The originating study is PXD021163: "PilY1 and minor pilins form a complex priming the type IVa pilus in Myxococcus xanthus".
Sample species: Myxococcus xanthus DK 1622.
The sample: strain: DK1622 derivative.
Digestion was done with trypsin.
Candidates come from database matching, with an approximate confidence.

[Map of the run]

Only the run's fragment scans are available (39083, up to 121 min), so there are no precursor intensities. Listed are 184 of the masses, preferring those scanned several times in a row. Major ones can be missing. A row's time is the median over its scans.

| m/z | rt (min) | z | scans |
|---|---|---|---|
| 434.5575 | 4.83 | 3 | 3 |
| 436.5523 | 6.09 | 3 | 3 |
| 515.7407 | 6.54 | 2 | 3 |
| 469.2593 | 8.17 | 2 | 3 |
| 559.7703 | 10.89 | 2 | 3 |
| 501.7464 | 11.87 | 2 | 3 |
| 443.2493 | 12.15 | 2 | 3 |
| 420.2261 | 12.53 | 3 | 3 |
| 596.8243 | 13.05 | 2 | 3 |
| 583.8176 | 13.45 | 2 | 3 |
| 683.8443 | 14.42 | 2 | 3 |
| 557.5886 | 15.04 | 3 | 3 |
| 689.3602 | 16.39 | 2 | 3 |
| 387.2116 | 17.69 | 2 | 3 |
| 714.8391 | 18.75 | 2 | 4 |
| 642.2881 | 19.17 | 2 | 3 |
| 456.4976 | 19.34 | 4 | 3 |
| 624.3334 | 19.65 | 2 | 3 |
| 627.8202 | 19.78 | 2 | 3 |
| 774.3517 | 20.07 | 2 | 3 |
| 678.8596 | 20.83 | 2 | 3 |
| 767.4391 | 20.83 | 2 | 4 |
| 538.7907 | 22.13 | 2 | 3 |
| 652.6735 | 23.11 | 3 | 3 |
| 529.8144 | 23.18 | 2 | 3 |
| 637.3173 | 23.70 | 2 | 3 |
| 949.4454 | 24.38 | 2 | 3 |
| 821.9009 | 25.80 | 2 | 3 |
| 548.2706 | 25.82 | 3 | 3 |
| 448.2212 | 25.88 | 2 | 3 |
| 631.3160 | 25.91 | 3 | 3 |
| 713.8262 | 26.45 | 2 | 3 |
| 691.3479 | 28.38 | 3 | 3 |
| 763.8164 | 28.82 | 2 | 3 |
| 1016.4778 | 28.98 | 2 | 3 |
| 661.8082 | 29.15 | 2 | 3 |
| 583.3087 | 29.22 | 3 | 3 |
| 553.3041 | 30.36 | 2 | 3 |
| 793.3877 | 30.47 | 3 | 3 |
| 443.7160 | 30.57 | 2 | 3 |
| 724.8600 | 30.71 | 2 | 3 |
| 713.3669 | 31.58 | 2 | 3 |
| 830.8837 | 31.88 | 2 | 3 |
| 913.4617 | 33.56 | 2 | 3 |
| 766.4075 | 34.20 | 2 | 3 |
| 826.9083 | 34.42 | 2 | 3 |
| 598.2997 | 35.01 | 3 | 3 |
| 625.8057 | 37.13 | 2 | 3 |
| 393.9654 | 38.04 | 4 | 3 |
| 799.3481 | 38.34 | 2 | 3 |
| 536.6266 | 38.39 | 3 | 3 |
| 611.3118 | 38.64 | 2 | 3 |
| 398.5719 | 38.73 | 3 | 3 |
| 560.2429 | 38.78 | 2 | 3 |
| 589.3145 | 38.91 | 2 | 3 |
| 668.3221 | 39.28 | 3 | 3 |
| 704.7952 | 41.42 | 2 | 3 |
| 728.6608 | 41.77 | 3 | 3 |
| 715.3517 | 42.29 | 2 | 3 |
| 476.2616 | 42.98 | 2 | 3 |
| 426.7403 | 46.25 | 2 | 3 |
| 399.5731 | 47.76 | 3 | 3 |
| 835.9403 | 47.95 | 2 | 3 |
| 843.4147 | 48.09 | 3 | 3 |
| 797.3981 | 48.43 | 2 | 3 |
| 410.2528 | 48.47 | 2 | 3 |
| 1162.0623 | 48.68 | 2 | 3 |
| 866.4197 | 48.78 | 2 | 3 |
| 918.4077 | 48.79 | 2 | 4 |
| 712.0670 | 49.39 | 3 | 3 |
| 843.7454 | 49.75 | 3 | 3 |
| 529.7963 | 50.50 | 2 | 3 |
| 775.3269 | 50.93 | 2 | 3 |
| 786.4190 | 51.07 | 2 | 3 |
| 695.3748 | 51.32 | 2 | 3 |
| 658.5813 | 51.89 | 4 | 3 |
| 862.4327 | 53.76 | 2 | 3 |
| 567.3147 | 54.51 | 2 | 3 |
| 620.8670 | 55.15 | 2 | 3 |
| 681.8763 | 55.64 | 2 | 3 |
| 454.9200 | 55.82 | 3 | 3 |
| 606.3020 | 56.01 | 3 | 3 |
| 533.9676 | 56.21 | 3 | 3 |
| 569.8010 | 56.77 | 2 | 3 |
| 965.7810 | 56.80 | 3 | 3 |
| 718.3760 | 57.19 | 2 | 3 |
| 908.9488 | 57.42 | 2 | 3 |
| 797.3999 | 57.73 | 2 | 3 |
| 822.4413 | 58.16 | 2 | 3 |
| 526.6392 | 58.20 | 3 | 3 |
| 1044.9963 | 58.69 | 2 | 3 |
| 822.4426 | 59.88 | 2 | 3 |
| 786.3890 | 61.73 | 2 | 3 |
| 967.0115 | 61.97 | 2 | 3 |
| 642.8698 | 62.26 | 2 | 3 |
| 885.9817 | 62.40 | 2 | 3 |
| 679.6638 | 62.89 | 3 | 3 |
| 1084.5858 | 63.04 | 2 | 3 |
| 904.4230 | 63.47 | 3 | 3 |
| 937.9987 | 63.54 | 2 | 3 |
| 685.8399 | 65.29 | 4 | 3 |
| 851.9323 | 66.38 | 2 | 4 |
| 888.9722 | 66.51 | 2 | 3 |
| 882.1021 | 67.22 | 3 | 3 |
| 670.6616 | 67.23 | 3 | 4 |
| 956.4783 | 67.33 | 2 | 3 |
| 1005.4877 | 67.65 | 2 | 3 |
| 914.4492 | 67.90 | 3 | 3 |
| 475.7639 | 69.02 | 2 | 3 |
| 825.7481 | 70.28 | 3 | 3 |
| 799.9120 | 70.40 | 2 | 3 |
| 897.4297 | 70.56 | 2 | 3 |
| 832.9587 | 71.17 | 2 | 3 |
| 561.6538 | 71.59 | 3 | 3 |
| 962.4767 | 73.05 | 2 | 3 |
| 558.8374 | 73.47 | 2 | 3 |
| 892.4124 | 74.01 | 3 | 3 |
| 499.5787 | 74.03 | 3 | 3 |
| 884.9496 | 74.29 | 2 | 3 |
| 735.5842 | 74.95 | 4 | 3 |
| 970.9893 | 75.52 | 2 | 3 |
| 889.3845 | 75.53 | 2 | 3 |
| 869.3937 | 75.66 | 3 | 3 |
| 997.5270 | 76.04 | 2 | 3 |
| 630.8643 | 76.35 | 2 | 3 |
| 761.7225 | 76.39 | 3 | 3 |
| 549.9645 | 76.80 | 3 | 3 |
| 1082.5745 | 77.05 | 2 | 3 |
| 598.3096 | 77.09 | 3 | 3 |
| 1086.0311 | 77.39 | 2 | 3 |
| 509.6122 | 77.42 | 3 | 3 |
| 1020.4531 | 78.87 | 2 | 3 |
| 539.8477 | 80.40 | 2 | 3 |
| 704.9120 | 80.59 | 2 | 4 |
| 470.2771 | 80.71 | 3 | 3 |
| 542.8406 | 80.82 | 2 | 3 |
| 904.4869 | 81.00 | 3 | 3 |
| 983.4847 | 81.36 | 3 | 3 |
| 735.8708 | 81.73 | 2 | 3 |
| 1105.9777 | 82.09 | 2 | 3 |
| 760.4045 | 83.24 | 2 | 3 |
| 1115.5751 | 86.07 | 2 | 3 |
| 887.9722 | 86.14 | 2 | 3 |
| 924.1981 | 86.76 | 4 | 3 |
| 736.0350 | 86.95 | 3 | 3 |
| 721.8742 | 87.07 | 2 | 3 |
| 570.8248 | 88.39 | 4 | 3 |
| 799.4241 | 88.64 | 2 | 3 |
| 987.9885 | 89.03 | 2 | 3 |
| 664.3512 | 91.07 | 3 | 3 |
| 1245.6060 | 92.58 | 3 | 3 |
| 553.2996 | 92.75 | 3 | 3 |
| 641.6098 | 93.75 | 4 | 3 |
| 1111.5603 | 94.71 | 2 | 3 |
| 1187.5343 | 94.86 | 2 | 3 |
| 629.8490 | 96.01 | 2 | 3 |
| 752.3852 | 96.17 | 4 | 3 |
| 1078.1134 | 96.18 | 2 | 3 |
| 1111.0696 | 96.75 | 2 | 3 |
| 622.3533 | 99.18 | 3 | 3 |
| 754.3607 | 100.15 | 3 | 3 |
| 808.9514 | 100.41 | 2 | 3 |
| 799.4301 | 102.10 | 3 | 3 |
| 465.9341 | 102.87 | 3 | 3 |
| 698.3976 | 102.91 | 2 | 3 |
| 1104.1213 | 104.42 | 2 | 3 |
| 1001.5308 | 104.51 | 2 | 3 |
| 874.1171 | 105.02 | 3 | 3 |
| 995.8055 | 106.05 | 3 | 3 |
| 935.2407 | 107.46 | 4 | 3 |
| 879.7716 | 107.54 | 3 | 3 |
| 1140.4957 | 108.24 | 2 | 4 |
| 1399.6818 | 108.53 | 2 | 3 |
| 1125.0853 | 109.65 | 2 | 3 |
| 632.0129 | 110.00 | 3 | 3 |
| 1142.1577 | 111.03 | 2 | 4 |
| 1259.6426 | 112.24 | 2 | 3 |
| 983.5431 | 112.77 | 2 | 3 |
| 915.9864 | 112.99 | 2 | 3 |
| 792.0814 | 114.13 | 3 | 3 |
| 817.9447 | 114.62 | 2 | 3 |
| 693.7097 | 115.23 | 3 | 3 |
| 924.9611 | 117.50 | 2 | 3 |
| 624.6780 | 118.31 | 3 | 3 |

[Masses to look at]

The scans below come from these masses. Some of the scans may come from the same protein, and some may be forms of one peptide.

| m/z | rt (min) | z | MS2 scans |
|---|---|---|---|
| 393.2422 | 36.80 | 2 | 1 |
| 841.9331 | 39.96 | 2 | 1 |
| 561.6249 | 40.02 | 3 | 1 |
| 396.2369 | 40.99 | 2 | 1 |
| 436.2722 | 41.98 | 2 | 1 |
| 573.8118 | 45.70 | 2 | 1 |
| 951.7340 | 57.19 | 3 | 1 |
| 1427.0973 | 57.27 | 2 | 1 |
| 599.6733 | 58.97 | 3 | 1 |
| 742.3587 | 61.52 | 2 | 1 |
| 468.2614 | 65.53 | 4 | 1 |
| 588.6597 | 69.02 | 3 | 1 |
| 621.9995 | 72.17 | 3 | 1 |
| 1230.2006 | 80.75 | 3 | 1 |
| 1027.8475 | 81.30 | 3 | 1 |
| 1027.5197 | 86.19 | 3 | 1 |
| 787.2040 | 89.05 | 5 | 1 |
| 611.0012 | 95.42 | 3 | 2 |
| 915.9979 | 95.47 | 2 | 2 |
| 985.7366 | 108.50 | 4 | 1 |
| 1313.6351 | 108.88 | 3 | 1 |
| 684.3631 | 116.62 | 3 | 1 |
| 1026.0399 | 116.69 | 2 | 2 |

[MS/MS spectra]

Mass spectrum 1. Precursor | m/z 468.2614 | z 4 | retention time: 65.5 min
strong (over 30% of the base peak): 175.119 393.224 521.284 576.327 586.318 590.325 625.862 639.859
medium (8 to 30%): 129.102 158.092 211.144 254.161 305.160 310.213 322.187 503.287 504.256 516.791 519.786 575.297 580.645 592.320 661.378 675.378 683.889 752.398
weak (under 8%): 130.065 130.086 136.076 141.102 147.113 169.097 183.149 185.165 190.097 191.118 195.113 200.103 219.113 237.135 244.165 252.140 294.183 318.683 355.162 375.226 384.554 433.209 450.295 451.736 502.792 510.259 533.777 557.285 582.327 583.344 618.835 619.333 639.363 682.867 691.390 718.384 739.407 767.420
Top candidate: IPRPERPWFVAQAFR (very strong, 99%)
Protein: Carbamoyl phosphate synthase large chain (carB, Q1D6Y8)
Peak identities: y1 (175.119); y2 (322.187); y3 (393.224); y4 (521.284); y5 (592.320); y6 (691.390); y12++ (752.398); y14+++ (586.318); b2 (211.144); b6++ (375.226); b8++ (516.791); b9++ (590.325); b10++ (639.859); b11++ (675.378); b12++ (739.407); y1-NH3 (158.092); y2-NH3 (305.160); y4-NH3 (504.256); y5-NH3 (575.297); a2 (183.149); int. AF-CO (191.118); int. AQ (200.103); int. AF (219.113); int. PR (254.161)

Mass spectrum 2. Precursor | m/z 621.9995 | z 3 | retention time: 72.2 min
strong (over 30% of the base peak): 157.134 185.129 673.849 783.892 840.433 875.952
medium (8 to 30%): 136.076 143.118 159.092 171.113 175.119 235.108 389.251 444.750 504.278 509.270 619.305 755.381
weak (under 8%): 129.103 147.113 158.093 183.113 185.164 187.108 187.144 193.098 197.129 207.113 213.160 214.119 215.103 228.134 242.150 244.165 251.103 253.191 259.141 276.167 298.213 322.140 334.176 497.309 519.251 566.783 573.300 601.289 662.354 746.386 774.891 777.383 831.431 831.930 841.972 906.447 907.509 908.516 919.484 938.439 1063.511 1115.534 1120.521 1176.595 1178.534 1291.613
Top candidate: LALGYTLDELRN[+0.9840]DITR (very strong, 99%)
Protein: Carbamoyl phosphate synthase large chain (carB, Q1D6Y8)
Peak identities: y1 (175.119); y2 (276.167); y3 (389.251); y4 (504.278); y5 (619.305); y7++ (444.750); y8++ (509.270); y9++ (566.783); y11++ (673.849); y12++ (755.381); y13++ (783.892); y14++ (840.433); y15++ (875.952); b2 (185.129); b3 (298.213); y1-NH3 (158.093); y2-NH3 (259.141); y5-H2O (601.289); y9-NH3 (1115.534); y13-H2O++ (774.891); y14-H2O++ (831.431); a2 (157.134); int. LG-CO (143.118); int. LG (171.113); int. ALG (242.150); int. GYT (322.140); int. LGY (334.176); imm Y (136.076); y14-H2O++ iso1 (831.930)

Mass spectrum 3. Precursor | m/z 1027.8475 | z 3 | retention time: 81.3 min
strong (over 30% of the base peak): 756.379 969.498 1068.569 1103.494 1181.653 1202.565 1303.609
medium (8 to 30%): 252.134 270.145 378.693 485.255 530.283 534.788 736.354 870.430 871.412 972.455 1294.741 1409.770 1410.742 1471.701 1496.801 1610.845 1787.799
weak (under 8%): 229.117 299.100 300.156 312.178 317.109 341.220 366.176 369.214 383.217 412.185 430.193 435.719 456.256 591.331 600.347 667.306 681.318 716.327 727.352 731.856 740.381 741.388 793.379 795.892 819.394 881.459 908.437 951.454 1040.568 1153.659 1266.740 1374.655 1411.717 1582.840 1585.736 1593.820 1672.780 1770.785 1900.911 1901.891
Top candidate: ALRDEGVEVVLLN[+0.9840]SNPATVMTDPEFAHR (very strong, 99%)
Protein: Carbamoyl phosphate synthase large chain (carB, Q1D6Y8)
Peak identities: y2 (312.178); y3 (383.217); y4 (530.283); y6 (756.379); y6++ (378.693); y7 (871.412); y8 (972.455); y9 (1103.494); y10 (1202.565); y11 (1303.609); y12 (1374.655); y13 (1471.701); y13++ (736.354); y14 (1585.736); y14++ (793.379); y15 (1672.780); y16 (1787.799); y17 (1900.911); b4 (456.256); b7 (741.388); b8 (870.430); b8++ (435.719); b9 (969.498); b9++ (485.255); b10 (1068.569); b10++ (534.788); b11 (1181.653); b11++ (591.331); b12 (1294.741); b13 (1409.770); b14 (1496.801); b15 (1610.845); y13-H2O++ (727.352); y16-NH3 (1770.785); b14-NH3++ (740.381); b15-NH3 (1593.820); b17-NH3++ (881.459); a10 (1040.568); a11 (1153.659); a12 (1266.740); a15 (1582.840); int. VE (229.117); int. PAT-H2O (252.134); int. PAT (270.145); int. N[+0.9840]SN-H2O (299.100); int. N[+0.9840]SN (317.109); int. PATV (369.214); int. LN[+0.9840]SN (430.193)

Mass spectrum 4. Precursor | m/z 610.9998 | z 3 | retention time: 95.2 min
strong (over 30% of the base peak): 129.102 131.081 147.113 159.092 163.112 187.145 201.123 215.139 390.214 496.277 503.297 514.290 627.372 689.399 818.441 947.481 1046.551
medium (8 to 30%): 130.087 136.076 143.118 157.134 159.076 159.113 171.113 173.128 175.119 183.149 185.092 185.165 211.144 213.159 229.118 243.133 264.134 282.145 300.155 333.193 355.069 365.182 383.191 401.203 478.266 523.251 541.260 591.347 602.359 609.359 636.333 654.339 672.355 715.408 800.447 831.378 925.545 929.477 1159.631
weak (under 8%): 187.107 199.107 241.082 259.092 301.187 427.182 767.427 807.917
Top candidate: ASPTTTILVEESVLGWK (very strong, 99%)
Protein: Carbamoyl phosphate synthase large chain (carB, Q1D6Y8)
Peak identities: y1 (147.113); y2 (333.193); y3 (390.214); y4 (503.297); y5 (602.359); y6 (689.399); y7 (818.441); y8 (947.481); y9 (1046.551); y10 (1159.631); b2 (159.076); b7 (672.355); y1-H2O (129.102); y1-NH3 (130.087); y8-H2O (929.477); b6-H2O (541.260); b7-H2O (654.339); b8-H2O (767.427); a2 (131.081); int. LG-CO (143.118); int. SV-CO (159.113); int. LG (171.113); int. SP (185.092); int. LV-CO (185.165); int. SV (187.107); int. TI-CO (187.145); int. PT (199.107); int. VE-CO (201.123); int. LV (213.159); int. TI (215.139); int. VE (229.118); int. EE-H2O (241.082); int. EE (259.092); int. PTT-H2O (282.145); int. PTT (300.155); int. PTTT (401.203); int. PTTTI (514.290); int. PTTTIL (627.372); imm W (159.092)

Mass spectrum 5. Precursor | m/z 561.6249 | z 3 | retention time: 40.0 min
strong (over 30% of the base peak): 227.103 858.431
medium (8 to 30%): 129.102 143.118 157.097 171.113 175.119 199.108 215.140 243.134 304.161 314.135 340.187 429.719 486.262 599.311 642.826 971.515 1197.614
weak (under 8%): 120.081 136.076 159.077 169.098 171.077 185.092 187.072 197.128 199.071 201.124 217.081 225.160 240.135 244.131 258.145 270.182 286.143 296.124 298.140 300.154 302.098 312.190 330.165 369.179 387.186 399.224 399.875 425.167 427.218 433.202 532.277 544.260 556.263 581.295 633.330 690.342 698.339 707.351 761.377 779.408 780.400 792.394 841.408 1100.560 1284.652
Top candidate: VGLESPELPAEKEER (very strong, 99%)
Protein: Carbamoyl phosphate synthase large chain (carB, Q1D6Y8)
Peak identities: y1 (175.119); y2 (304.161); y3 (433.202); y5 (690.342); y6 (761.377); y7 (858.431); y7++ (429.719); y8 (971.515); y9 (1100.560); y10 (1197.614); y10++ (599.311); y11 (1284.652); y11++ (642.826); y12++ (707.351); y14++ (792.394); b2 (157.097); b3 (270.182); b4 (399.224); b5 (486.262); y7-NH3 (841.408); y12-H2O++ (698.339); a2 (129.102); int. GL-CO (143.118); int. PA (169.098); int. GL (171.113); int. SP (185.092); int. ES-H2O (199.071); int. PE-CO (199.108); int. LE-CO (215.140); int. ES (217.081); int. PE (227.103); int. EK-H2O (240.135); int. LE (243.134); int. EK (258.145); int. ESP-H2O (296.124); int. PAE (298.140); int. GLE (300.154); int. ESP (314.135); int. LES (330.165); int. PEL (340.187); int. EKE-H2O (369.179); int. EKE (387.186); int. LESP (427.218)

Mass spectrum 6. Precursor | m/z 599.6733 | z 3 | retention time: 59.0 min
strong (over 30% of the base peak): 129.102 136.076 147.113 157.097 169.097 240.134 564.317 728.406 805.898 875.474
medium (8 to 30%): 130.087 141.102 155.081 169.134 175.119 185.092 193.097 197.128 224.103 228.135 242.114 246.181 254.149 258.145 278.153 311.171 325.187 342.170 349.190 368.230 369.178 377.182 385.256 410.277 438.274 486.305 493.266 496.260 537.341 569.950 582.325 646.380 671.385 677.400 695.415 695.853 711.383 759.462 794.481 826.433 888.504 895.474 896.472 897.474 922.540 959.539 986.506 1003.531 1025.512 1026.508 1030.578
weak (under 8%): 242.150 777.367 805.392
Top candidate: EKPVGAIVQFGGQTPLR (very strong, 99%)
Protein: Carbamoyl phosphate synthase large chain (carB, Q1D6Y8)
Peak identities: y1 (175.119); y3 (385.256); y4 (486.305); y6 (671.385); y7 (728.406); y8 (875.474); y9 (1003.531); b2 (258.145); b6 (582.325); b7 (695.415); b8 (794.481); b9 (922.540); y3-NH3 (368.230); y7-NH3 (711.383); y9-NH3 (986.506); y9-H2O++ (493.266); b2-H2O (240.134); b3-H2O++ (169.097); b6-H2O (564.317); b7-H2O (677.400); int. VG-CO (129.102); int. VG (157.097); int. PV-CO (169.134); int. PV (197.128); int. VQ (228.135); int. GAI (242.150); int. PVG (254.149); int. PVGA (325.187); int. PVGAI (438.274); int. PVGAIV (537.341)
Looks chimeric with: SPGYGGLHEAGGTLFAMK (3+), giving y1 (147.113); b2 (185.092); b3 (242.114); y2 (278.153); y3 (349.190); y4 (496.260); y9 (895.474)

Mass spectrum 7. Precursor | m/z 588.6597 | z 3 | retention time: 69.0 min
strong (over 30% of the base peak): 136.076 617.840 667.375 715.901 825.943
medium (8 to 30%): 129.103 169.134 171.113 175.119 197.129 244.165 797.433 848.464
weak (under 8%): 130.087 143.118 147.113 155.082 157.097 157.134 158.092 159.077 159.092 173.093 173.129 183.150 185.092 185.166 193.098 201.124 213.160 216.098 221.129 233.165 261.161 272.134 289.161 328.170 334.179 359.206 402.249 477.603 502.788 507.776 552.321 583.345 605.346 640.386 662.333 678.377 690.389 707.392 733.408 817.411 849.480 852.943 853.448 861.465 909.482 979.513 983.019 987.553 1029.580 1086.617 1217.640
Top candidate: IGYPVMVRPSYVLGGR (very strong, 99%)
Protein: Carbamoyl phosphate synthase large chain (carB, Q1D6Y8)
Peak identities: y1 (175.119); y3 (289.161); y4 (402.249); y8 (848.464); y9++ (502.788); y10++ (552.321); y11++ (617.840); y12++ (667.375); y13++ (715.901); y13+++ (477.603); y14++ (797.433); y15++ (825.943); b2 (171.113); b3 (334.179); y1-NH3 (158.092); y3-NH3 (272.134); y10-NH3 (1086.617); y11-NH3 (1217.640); y13-NH3++ (707.392); a2 (143.118); int. PS-CO (157.097); int. PV-CO (169.134); int. PS (185.092); int. VL-CO (185.166); int. PV (197.129); int. VL (213.160); int. PVM (328.170); imm Y (136.076)

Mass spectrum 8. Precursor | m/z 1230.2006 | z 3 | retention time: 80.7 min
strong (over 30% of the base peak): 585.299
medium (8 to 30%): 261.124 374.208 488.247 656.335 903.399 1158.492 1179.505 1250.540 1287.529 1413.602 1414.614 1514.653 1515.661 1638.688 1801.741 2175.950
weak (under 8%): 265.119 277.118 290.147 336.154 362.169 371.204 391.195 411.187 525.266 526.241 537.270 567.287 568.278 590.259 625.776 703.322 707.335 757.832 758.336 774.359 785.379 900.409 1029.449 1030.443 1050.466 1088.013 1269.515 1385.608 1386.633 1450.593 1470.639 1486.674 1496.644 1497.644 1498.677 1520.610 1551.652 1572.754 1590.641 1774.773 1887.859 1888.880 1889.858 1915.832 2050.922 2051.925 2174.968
Top candidate: RVDTC[+57.0215]AAEFEAYTPYLYSTYEEEDEAPPTDR (very strong, 99%)
Protein: Carbamoyl phosphate synthase large chain (carB, Q1D6Y8)
Peak identities: y2 (290.147); y3 (391.195); y4 (488.247); y5 (585.299); y6 (656.335); y7 (785.379); y8 (900.409); y9 (1029.449); y10 (1158.492); y11 (1287.529); y12 (1450.593); y13 (1551.652); y14 (1638.688); y15 (1801.741); y18 (2174.968); b3 (371.204); b6 (703.322); b7 (774.359); b8 (903.399); b9 (1050.466); b10 (1179.505); b10++ (590.259); b11 (1250.540); b11++ (625.776); b12 (1413.602); b13 (1514.653); b13++ (757.832); b15 (1774.773); b16 (1887.859); b17 (2050.922); y5-H2O (567.287); y5-NH3 (568.278); y11-H2O (1269.515); y17-H2O++ (1030.443); b13-H2O (1496.644); b13-NH3 (1497.644); a12 (1385.608); int. PY (261.124); int. YT (265.119); int. EF (277.118); int. AYT (336.154); int. YTP (362.169); int. PYL (374.208); int. PPTD (411.187); int. PYLY (537.270); b12 iso1 (1414.614); b13 iso1 (1515.661)

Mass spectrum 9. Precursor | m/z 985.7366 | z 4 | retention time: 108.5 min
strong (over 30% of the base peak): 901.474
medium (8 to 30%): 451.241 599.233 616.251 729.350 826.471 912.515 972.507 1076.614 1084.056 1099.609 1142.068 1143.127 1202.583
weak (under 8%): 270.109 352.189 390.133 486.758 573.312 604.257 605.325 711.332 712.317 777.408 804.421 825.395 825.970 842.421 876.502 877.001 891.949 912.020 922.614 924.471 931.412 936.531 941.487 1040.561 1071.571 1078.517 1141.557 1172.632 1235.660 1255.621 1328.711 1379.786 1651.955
Top candidate: DTADNVIIVC[+57.0215]SIENLDPMGVHTGDSITVAPAQTLTDR as its M+1 isotope (strong, 85%) / DTADNVIIVC[+57.0215]SIEN[+0.9840]LDPMGVHTGDSITVAPAQTLTDR (very weak, 5%)
Protein: Carbamoyl phosphate synthase large chain (carB, Q1D6Y8)
Peak identities for the first candidate: y5 (605.325); y7 (804.421); y8 (901.474); y8++ (451.241); y9 (972.507); y9++ (486.758); y10 (1071.571); y11 (1172.632); y17++ (891.949); y21++ (1084.056); y22++ (1141.557); b6 (616.251); b7 (729.350); b8 (842.421); b9 (941.487); b3-H2O (270.109); b6-NH3 (599.233); b7-H2O (711.332); b7-NH3 (712.317); b8-NH3 (825.395); b9-NH3 (924.471); y22++ iso1 (1142.068)

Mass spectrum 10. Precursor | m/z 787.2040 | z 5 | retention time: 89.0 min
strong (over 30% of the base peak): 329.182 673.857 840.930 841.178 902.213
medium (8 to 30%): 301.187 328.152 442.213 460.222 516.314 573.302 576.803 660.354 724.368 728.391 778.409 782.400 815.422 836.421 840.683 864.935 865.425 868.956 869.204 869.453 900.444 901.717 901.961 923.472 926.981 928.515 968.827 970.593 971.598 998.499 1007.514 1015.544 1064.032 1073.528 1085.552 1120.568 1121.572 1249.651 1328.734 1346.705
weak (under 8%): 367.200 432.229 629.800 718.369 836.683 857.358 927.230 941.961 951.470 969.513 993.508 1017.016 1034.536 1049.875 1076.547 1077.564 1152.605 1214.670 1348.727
Top candidate: TGAVMIGGVLEHIQEAGVHSGDAAATLPPHSLSPDLVER (strong, 90%)
Protein: Carbamoyl phosphate synthase large chain (carB, Q1D6Y8)
Peak identities: y4 (516.314); y6 (728.391); y7 (815.422); y8 (928.515); y9 (1015.544); y10 (1152.605); y10++ (576.803); y11 (1249.651); y12 (1346.705); y12++ (673.857); y20++ (1017.016); y21++ (1085.552); y28+++ (968.827); y33+++ (1120.568); b4 (329.182); b5 (460.222); b6 (573.302); y9-NH3 (998.499); y21-H2O++ (1076.547); b5-H2O (442.213); a4 (301.187); a5 (432.229)

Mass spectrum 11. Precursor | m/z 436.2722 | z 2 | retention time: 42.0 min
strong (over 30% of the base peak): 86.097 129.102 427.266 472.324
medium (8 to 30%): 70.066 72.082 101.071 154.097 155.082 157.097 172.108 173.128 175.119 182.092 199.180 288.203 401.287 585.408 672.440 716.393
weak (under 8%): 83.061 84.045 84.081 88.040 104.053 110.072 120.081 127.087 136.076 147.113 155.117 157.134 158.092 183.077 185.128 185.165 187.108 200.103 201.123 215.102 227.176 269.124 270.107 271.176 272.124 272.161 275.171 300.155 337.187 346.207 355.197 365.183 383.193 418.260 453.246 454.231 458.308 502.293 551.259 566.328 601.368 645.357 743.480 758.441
Top candidate: QASLAIIR (very strong, 99%)
Protein: Carbamoyl phosphate synthase large chain (carB, Q1D6Y8)
Peak identities: y1 (175.119); y2 (288.203); y3 (401.287); y4 (472.324); y5 (585.408); y6 (672.440); y7 (743.480); b2 (200.103); y1-NH3 (158.092); y2-NH3 (271.176); b2-H2O (182.092); b2-NH3 (183.077); b3-H2O (269.124); b3-NH3 (270.107); b4-NH3 (383.193); b5-H2O (453.246); b5-NH3 (454.231); b6-H2O (566.328); a1 (101.071); a2 (172.108); precursor-H2O++ (427.266); int. LA-CO (157.134); int. SL-CO (173.128); int. LA (185.128); int. II-CO (199.180); int. SL (201.123); int. II (227.176); int. ASL (272.161); imm Q-NH3 (84.045); imm L/I (86.097)

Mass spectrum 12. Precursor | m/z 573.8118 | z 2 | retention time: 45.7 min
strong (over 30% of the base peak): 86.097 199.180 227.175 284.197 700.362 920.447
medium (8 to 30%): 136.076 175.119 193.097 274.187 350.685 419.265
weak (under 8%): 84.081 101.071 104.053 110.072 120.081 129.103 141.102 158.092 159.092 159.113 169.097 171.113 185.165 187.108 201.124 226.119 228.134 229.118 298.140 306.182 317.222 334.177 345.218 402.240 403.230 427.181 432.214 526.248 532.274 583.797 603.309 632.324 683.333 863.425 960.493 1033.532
Top candidate: LLGYPAEEVR (very strong, 99%)
Protein: Carbamoyl phosphate synthase large chain (carB, Q1D6Y8)
Peak identities: y1 (175.119); y2 (274.187); y3 (403.230); y4 (532.274); y5 (603.309); y6 (700.362); y6++ (350.685); y7 (863.425); y7++ (432.214); y8 (920.447); y9 (1033.532); b2 (227.175); b3 (284.197); y1-NH3 (158.092); y6-NH3 (683.333); a2 (199.180); int. PA-CO (141.102); int. PA (169.097); int. LG (171.113); int. EV-CO (201.124); int. EV (229.118); int. PAE (298.140); int. LGY (334.177); int. PAEE (427.181); int. PAEEV (526.248); imm L/I (86.097); imm Y (136.076)

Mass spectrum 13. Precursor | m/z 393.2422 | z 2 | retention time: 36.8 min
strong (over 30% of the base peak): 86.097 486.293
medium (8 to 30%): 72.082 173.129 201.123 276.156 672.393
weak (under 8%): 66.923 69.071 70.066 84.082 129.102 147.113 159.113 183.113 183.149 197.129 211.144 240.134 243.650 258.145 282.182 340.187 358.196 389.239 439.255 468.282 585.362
Top candidate: ISVPLEK (very strong, 99%)
Protein: Carbamoyl phosphate synthase large chain (carB, Q1D6Y8)
Peak identities: y1 (147.113); y2 (276.156); y3 (389.239); y4 (486.293); y4++ (243.650); y5 (585.362); y6 (672.393); b2 (201.123); y1-H2O (129.102); y2-H2O (258.145); y4-H2O (468.282); b2-H2O (183.113); b3-H2O (282.182); a2 (173.129); int. PL-CO (183.149); int. VP (197.129); int. PL (211.144); int. PLE (340.187); int. VPLE (439.255); imm P (70.066); imm V (72.082); imm K-NH3 (84.082); imm L/I (86.097)

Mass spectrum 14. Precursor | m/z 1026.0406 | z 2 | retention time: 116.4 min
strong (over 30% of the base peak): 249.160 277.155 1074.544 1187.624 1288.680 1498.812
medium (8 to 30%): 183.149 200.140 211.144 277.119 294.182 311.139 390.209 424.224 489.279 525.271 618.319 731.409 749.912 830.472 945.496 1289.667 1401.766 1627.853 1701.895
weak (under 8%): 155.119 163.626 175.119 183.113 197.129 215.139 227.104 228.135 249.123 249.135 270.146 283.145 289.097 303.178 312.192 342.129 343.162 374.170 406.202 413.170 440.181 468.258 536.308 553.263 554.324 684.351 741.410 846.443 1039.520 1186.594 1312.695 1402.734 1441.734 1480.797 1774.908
Top candidate: LYFEPLTIEDVLEVSQR (very strong, 99%)
Protein: Carbamoyl phosphate synthase large chain (carB, Q1D6Y8)
Peak identities: y1 (175.119); y2 (303.178); y3 (390.209); y4 (489.279); y5 (618.319); y6 (731.409); y7 (830.472); y8 (945.496); y9 (1074.544); y10 (1187.624); y11 (1288.680); y12 (1401.766); y13 (1498.812); y13++ (749.912); y14 (1627.853); y15 (1774.908); b2 (277.155); b3 (424.224); b4 (553.263); y13-H2O (1480.797); b7-H2O (846.443); a2 (249.160); a4 (525.271); int. PL-CO (183.149); int. LT-H2O (197.129); int. PL (211.144); int. LT (215.139); int. EP (227.104); int. FE-CO (249.123); int. FE (277.119); int. YF-CO (283.145); int. PLT-H2O (294.182); int. YF (311.139); int. PLT (312.192); int. FEP (374.170); int. YFE (440.181)

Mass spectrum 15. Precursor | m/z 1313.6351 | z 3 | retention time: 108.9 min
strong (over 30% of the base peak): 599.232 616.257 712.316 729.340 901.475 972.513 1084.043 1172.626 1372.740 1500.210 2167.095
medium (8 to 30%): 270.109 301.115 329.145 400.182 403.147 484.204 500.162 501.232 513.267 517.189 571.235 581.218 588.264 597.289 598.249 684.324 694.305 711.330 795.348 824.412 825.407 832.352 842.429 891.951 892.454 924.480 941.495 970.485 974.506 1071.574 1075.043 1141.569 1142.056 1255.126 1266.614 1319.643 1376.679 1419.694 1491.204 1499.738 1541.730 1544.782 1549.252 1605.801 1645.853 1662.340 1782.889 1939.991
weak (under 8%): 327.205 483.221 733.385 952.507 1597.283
Top candidate: DTADNVIIVC[+57.0215]SIENLDPMGVHTGDSITVAPAQTLTDR (strong, 90%)
Protein: Carbamoyl phosphate synthase large chain (carB, Q1D6Y8)
Peak identities: y6 (733.385); y8 (901.475); y9 (972.513); y10 (1071.574); y11 (1172.626); y13 (1372.740); y15 (1544.782); y16 (1645.853); y17 (1782.889); y17++ (891.951); y21 (2167.095); y21++ (1084.043); y22++ (1141.569); y24++ (1255.126); y25++ (1319.643); y27++ (1419.694); y28++ (1499.738); y29++ (1549.252); y30++ (1605.801); y31++ (1662.340); b4 (403.147); b5 (517.189); b6 (616.257); b7 (729.340); b8 (842.429); b9 (941.495); y21-H2O++ (1075.043); y28-NH3++ (1491.204); y30-NH3++ (1597.283); b3-H2O (270.109); b5-NH3 (500.162); b6-H2O (598.249); b6-NH3 (599.232); b7-H2O (711.330); b7-NH3 (712.316); b8-H2O (824.412); b8-NH3 (825.407); b9-NH3 (924.480); a6 (588.264); int. ADN (301.115); int. NVI (327.205); int. DNV (329.145); int. ADNV (400.182); y17++ iso1 (892.454)

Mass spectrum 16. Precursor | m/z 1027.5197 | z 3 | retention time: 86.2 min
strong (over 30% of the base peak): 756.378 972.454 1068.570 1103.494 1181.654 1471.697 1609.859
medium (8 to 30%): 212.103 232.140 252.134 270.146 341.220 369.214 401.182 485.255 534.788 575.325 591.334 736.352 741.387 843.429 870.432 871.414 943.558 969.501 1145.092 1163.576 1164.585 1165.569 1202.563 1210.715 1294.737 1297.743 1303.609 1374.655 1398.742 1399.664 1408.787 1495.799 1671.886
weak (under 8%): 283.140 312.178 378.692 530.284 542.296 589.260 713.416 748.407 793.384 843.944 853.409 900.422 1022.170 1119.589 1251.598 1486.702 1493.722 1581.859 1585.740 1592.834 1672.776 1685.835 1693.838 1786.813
Against scan 3, the neutral mass is about 0.98 Da lighter. Recurring here: scan 3's y10, y11, y12, y13, y13++, y14, y14++ and y15. Shifted by that mass: scan 3's b13 to 1408.787, b14 to 1495.799, b15 to 1609.859, y16 to 1786.813.
Top candidate: ALRDEGVEVVLLNSNPATVMTDPEFAHR (very strong, 99%)
Protein: Carbamoyl phosphate synthase large chain (carB, Q1D6Y8)
Peak identities: y2 (312.178); y4 (530.284); y6 (756.378); y6++ (378.692); y7 (871.414); y8 (972.454); y9 (1103.494); y10 (1202.563); y11 (1303.609); y12 (1374.655); y13 (1471.697); y13++ (736.352); y14 (1585.740); y14++ (793.384); y15 (1672.776); y16 (1786.813); b7 (741.387); b8 (870.432); b9 (969.501); b9++ (485.255); b10 (1068.570); b10++ (534.788); b11 (1181.654); b11++ (591.334); b12 (1294.737); b13 (1408.787); b14 (1495.799); b14++ (748.407); b15 (1609.859); b8-NH3 (853.409); b15-NH3 (1592.834); a15 (1581.859); int. PAT-H2O (252.134); int. PAT (270.146); int. LLN (341.220); int. PATV (369.214)
Looks chimeric with: NPASYFLPQGSIITVNDGDEIHPGEVIAK (3+), giving b2 (212.103); b3 (283.140); y7 (713.416); y14 (1493.722); y16 (1693.838)

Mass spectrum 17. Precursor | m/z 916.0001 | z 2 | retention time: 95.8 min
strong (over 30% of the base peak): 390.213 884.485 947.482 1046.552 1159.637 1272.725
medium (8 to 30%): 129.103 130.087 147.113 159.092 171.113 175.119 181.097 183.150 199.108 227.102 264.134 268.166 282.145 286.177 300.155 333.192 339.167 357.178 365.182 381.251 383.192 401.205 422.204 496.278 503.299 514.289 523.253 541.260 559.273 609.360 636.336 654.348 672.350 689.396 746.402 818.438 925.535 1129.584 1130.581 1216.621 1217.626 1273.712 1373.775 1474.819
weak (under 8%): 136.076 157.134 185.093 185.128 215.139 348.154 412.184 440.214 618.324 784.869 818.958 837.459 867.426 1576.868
Same neutral mass as scan 4, at another charge. Recurring here: that scan's y2, y3, y4, y6, y7, y8, y9 and y10.
Top candidate: ASPTTTILVEESVLGWK (very strong, 99%)
Protein: Carbamoyl phosphate synthase large chain (carB, Q1D6Y8)
Peak identities: y1 (147.113); y2 (333.192); y3 (390.213); y4 (503.299); y6 (689.396); y7 (818.438); y8 (947.482); y9 (1046.552); y10 (1159.637); y11 (1272.725); y12 (1373.775); y13 (1474.819); b4 (357.178); b6 (559.273); b7 (672.350); y1-H2O (129.103); y1-NH3 (130.087); b4-H2O (339.167); b5-H2O (440.214); b6-H2O (541.260); b7-H2O (654.348); int. LG (171.113); int. PT-H2O (181.097); int. SP (185.093); int. PT (199.108); int. TI (215.139); int. PTT-H2O (282.145); int. PTT (300.155); int. PTTT (401.205); int. PTTTI (514.289); imm W (159.092)

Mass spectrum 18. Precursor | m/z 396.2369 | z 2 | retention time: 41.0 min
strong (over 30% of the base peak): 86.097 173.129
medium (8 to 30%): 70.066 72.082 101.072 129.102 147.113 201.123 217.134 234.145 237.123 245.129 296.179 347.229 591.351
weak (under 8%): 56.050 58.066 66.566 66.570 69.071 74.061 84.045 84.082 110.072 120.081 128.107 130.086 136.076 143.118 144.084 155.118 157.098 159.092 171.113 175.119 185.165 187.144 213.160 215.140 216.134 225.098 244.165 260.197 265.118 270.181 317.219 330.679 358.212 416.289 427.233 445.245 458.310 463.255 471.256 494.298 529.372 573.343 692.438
Top candidate: TVPFISK (very strong, 98%)
Protein: Carbamoyl phosphate synthase large chain (carB, Q1D6Y8)
Peak identities: y1 (147.113); y2 (234.145); y3 (347.229); y4 (494.298); y5 (591.351); y5++ (296.179); b2 (201.123); b4 (445.245); y1-H2O (129.102); y1-NH3 (130.086); y2-H2O (216.134); y5-H2O (573.343); b4-H2O (427.233); a1 (74.061); a2 (173.129); a3 (270.181); int. PF-CO (217.134); int. PF (245.129); int. PFI (358.212); imm P (70.066); imm V (72.082); imm K-NH3 (84.082); imm L/I (86.097); imm F (120.081)

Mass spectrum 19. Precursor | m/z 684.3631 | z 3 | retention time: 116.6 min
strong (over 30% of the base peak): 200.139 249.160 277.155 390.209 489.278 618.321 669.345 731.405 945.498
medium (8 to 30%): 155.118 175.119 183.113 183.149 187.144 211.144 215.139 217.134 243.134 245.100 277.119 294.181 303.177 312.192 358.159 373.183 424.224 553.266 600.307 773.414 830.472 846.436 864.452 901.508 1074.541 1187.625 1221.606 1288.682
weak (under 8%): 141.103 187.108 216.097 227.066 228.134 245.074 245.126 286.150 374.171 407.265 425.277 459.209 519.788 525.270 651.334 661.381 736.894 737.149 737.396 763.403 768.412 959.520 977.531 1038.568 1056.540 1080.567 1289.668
The same neutral mass as scan 14, at another charge and at about the same time. Shared peaks include that scan's y4, y5, y6, y7, y8, y9, y10 and y11.
Top candidate: LYFEPLTIEDVLEVSQR (very strong, 99%)
Protein: Carbamoyl phosphate synthase large chain (carB, Q1D6Y8)
Peak identities: y1 (175.119); y2 (303.177); y3 (390.209); y4 (489.278); y5 (618.321); y6 (731.405); y7 (830.472); y8 (945.498); y9 (1074.541); y10 (1187.625); y11 (1288.682); b2 (277.155); b3 (424.224); b4 (553.266); b6 (763.403); b7 (864.452); b8 (977.531); b10 (1221.606); y2-NH3 (286.150); y3-NH3 (373.183); y5-H2O (600.307); y9-H2O (1056.540); b7-H2O (846.436); b8-H2O (959.520); a2 (249.160); a4 (525.270); int. PL-CO (183.149); int. VS (187.108); int. LT-CO (187.144); int. PL (211.144); int. LT (215.139); int. SQ (216.097); int. IE (243.134); int. FE (277.119); int. PLT-H2O (294.181); int. PLT (312.192); int. IED (358.159); int. FEP (374.171); int. PLTI (425.277); int. TIED (459.209); int. PLTIED (669.345)

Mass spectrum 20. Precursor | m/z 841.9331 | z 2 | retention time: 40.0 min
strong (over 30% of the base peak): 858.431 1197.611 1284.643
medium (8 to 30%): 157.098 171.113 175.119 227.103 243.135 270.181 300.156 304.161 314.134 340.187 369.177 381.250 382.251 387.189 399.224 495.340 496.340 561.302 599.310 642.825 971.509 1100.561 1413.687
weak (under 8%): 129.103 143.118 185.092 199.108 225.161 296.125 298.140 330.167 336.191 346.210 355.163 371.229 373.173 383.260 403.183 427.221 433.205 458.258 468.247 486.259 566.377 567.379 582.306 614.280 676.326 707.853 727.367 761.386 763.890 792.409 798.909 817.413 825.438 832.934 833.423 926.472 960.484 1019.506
The same neutral mass as scan 5, in a different charge state and at about the same time. Shared peaks include scan 5's y7, y8, y9, y10, y10++, y11, y11++ and y14++.
Top candidate: VGLESPELPAEKEER (very strong, 99%)
Protein: Carbamoyl phosphate synthase large chain (carB, Q1D6Y8)
Peak identities: y1 (175.119); y2 (304.161); y3 (433.205); y4 (561.302); y6 (761.386); y7 (858.431); y8 (971.509); y9 (1100.561); y10 (1197.611); y10++ (599.310); y11 (1284.643); y11++ (642.825); y12 (1413.687); y13++ (763.890); y14++ (792.409); b2 (157.098); b3 (270.181); b4 (399.224); b5 (486.259); b8 (825.438); b5-H2O (468.247); a2 (129.103); a4 (371.229); a5 (458.258); precursor-H2O++ (832.934); precursor-NH3++ (833.423); int. GL-CO (143.118); int. GL (171.113); int. SP (185.092); int. PE-CO (199.108); int. PE (227.103); int. LE (243.135); int. ESP-H2O (296.125); int. PAE (298.140); int. GLE (300.156); int. ESP (314.134); int. LES (330.167); int. PEL (340.187); int. EKE-H2O (369.177); int. EKE (387.189); int. LESP (427.221)

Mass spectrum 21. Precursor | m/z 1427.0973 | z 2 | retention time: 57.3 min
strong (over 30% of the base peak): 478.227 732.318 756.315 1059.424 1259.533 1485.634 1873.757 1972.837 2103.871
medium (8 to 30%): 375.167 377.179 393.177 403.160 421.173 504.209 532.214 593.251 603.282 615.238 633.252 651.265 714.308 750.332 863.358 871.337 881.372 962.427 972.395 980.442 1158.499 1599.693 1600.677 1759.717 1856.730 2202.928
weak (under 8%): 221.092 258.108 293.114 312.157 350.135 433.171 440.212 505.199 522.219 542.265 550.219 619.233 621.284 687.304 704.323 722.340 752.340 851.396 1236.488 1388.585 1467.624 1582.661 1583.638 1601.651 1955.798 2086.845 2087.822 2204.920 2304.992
Top candidate: EAGYETVMVNC[+57.0215]NPETVSTDYDTSDR (very strong, 99%)
Protein: Carbamoyl phosphate synthase large chain (carB, Q1D6Y8)
Peak identities: y3 (377.179); y4 (478.227); y5 (593.251); y6 (756.315); y7 (871.337); y8 (972.395); y9 (1059.424); y10 (1158.499); y11 (1259.533); y12 (1388.585); y13 (1485.634); y14 (1599.693); y15 (1759.717); y16 (1873.757); y17 (1972.837); y18 (2103.871); y19 (2202.928); b3 (258.108); b4 (421.173); b5 (550.219); b6 (651.265); b7 (750.332); b8 (881.372); b9 (980.442); y13-H2O (1467.624); y14-NH3 (1582.661); y16-NH3 (1856.730); y17-NH3 (1955.798); y18-NH3 (2086.845); b4-H2O (403.160); b5-H2O (532.214); b6-H2O (633.252); b7-H2O (732.318); b8-H2O (863.358); b9-H2O (962.427); b11-H2O (1236.488); a4 (393.177); a5 (522.219); a7 (722.340); int. GY (221.092); int. YE (293.114); int. GYE (350.135)

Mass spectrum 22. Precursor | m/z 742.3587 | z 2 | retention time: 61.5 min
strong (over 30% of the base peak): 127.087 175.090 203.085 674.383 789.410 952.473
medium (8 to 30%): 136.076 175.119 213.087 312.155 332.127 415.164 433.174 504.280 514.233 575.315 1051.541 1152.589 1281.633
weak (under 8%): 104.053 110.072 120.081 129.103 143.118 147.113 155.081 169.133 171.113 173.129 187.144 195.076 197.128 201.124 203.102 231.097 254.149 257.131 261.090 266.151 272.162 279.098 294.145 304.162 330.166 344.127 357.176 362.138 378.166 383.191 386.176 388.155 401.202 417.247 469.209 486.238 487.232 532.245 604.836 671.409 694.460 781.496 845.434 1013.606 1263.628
Top candidate: AMETVYDVASLER (very strong, 99%)
Protein: Carbamoyl phosphate synthase large chain (carB, Q1D6Y8)
Peak identities: y1 (175.119); y2 (304.162); y3 (417.247); y4 (504.280); y5 (575.315); y6 (674.383); y7 (789.410); y8 (952.473); y9 (1051.541); y10 (1152.589); y11 (1281.633); b2 (203.085); b3 (332.127); b4 (433.174); b5 (532.245); y11-H2O (1263.628); b4-H2O (415.164); b5-H2O (514.233); a2 (175.090); int. VA-CO (143.118); int. VA (171.113); int. TV-CO (173.129); int. TV (201.124); int. ET-CO (203.102); int. ET-H2O (213.087); int. ET (231.097); int. ASL-H2O (254.149); int. ME (261.090); int. ASL (272.162); int. YD (279.098); int. ETV-H2O (312.155); int. ETV (330.166); int. MET-H2O (344.127); int. MET (362.138); int. VYD (378.166); int. ASLE (401.202); imm M (104.053); imm Y (136.076)

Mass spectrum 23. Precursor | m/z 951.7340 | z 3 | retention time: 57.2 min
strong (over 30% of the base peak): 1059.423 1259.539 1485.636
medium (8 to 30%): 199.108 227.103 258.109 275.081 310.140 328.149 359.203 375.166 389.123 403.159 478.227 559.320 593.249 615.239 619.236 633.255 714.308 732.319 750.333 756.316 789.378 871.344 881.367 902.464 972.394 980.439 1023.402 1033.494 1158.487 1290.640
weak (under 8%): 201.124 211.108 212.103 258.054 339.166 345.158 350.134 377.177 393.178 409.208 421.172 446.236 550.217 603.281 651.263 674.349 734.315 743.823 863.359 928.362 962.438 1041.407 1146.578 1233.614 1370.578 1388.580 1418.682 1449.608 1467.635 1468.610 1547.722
Same neutral mass as scan 21, at another charge and at about the same time. Shared peaks include scan 21's y6, y7, y8, y9, y10, y11, y12 and y13.
Top candidate: EAGYETVMVNC[+57.0215]NPETVSTDYDTSDR (very strong, 99%)
Protein: Carbamoyl phosphate synthase large chain (carB, Q1D6Y8)
Peak identities: y3 (377.177); y4 (478.227); y5 (593.249); y6 (756.316); y7 (871.344); y8 (972.394); y9 (1059.423); y10 (1158.487); y11 (1259.539); y12 (1388.580); y13 (1485.636); b3 (258.109); b4 (421.172); b5 (550.217); b6 (651.263); b7 (750.333); b8 (881.367); b9 (980.439); y9-H2O (1041.407); y12-H2O (1370.578); y13-H2O (1467.635); y13-NH3 (1468.610); y13-H2O++ (734.315); b4-H2O (403.159); b6-H2O (633.255); b7-H2O (732.319); b8-H2O (863.359); b9-H2O (962.438); a4 (393.178); int. PE-CO (199.108); int. TV (201.124); int. NP (212.103); int. PE (227.103); int. NC[+57.0215] (275.081); int. PET-H2O (310.140); int. PET (328.149); int. MVN (345.158); int. GYE (350.134); int. NC[+57.0215]N (389.123)

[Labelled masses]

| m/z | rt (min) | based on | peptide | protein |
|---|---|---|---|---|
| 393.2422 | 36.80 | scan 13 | ISVPLEK | carB |
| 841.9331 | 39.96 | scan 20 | VGLESPELPAEKEER | carB |
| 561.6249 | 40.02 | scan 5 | VGLESPELPAEKEER | carB |
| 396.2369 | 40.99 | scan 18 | TVPFISK | carB |
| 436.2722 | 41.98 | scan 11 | QASLAIIR | carB |
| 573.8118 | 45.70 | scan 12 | LLGYPAEEVR | carB |
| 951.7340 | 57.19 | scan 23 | EAGYETVMVNC[+57.0215]NPETVSTDYDTSDR | carB |
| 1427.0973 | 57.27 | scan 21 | EAGYETVMVNC[+57.0215]NPETVSTDYDTSDR | carB |
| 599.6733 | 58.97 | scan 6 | EKPVGAIVQFGGQTPLR | carB |
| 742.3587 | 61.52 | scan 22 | AMETVYDVASLER | carB |
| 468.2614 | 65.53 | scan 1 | IPRPERPWFVAQAFR | carB |
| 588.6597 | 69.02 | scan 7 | IGYPVMVRPSYVLGGR | carB |
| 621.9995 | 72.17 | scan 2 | LALGYTLDELRN[+0.9840]DITR | carB |
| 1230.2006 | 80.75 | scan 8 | RVDTC[+57.0215]AAEFEAYTPYLYSTYEEEDEAPPTDR | carB |
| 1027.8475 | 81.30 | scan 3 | ALRDEGVEVVLLN[+0.9840]SNPATVMTDPEFAHR | carB |
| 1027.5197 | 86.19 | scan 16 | ALRDEGVEVVLLNSNPATVMTDPEFAHR | carB |
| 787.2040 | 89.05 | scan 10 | TGAVMIGGVLEHIQEAGVHSGDAAATLPPHSLSPDLVER | carB |
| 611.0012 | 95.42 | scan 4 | ASPTTTILVEESVLGWK | carB |
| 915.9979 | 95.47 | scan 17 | ASPTTTILVEESVLGWK | carB |
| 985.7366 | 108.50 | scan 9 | DTADNVIIVC[+57.0215]SIENLDPMGVHTGDSITVAPAQTLTDR as its M+1 isotope | carB |
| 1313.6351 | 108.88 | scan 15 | DTADNVIIVC[+57.0215]SIENLDPMGVHTGDSITVAPAQTLTDR | carB |
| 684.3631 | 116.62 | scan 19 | LYFEPLTIEDVLEVSQR | carB |
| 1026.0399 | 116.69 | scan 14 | LYFEPLTIEDVLEVSQR | carB |

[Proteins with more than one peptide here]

- Scans 1, 2, 3, 4, 5, 6, 7, 8, 9, 10, 11, 12, 13, 14, 15, 16, 17, 18, 19, 20, 21, 22 and 23: 17 peptides of Carbamoyl phosphate synthase large chain (carB, Q1D6Y8). These scans cover residues 36-63, 198-214, 223-259, 266-273, 326-341, 406-420, 430-444, 506-515, 529-559, 591-656, 708-736, 771-809 and 850-856 of its 1083 residues.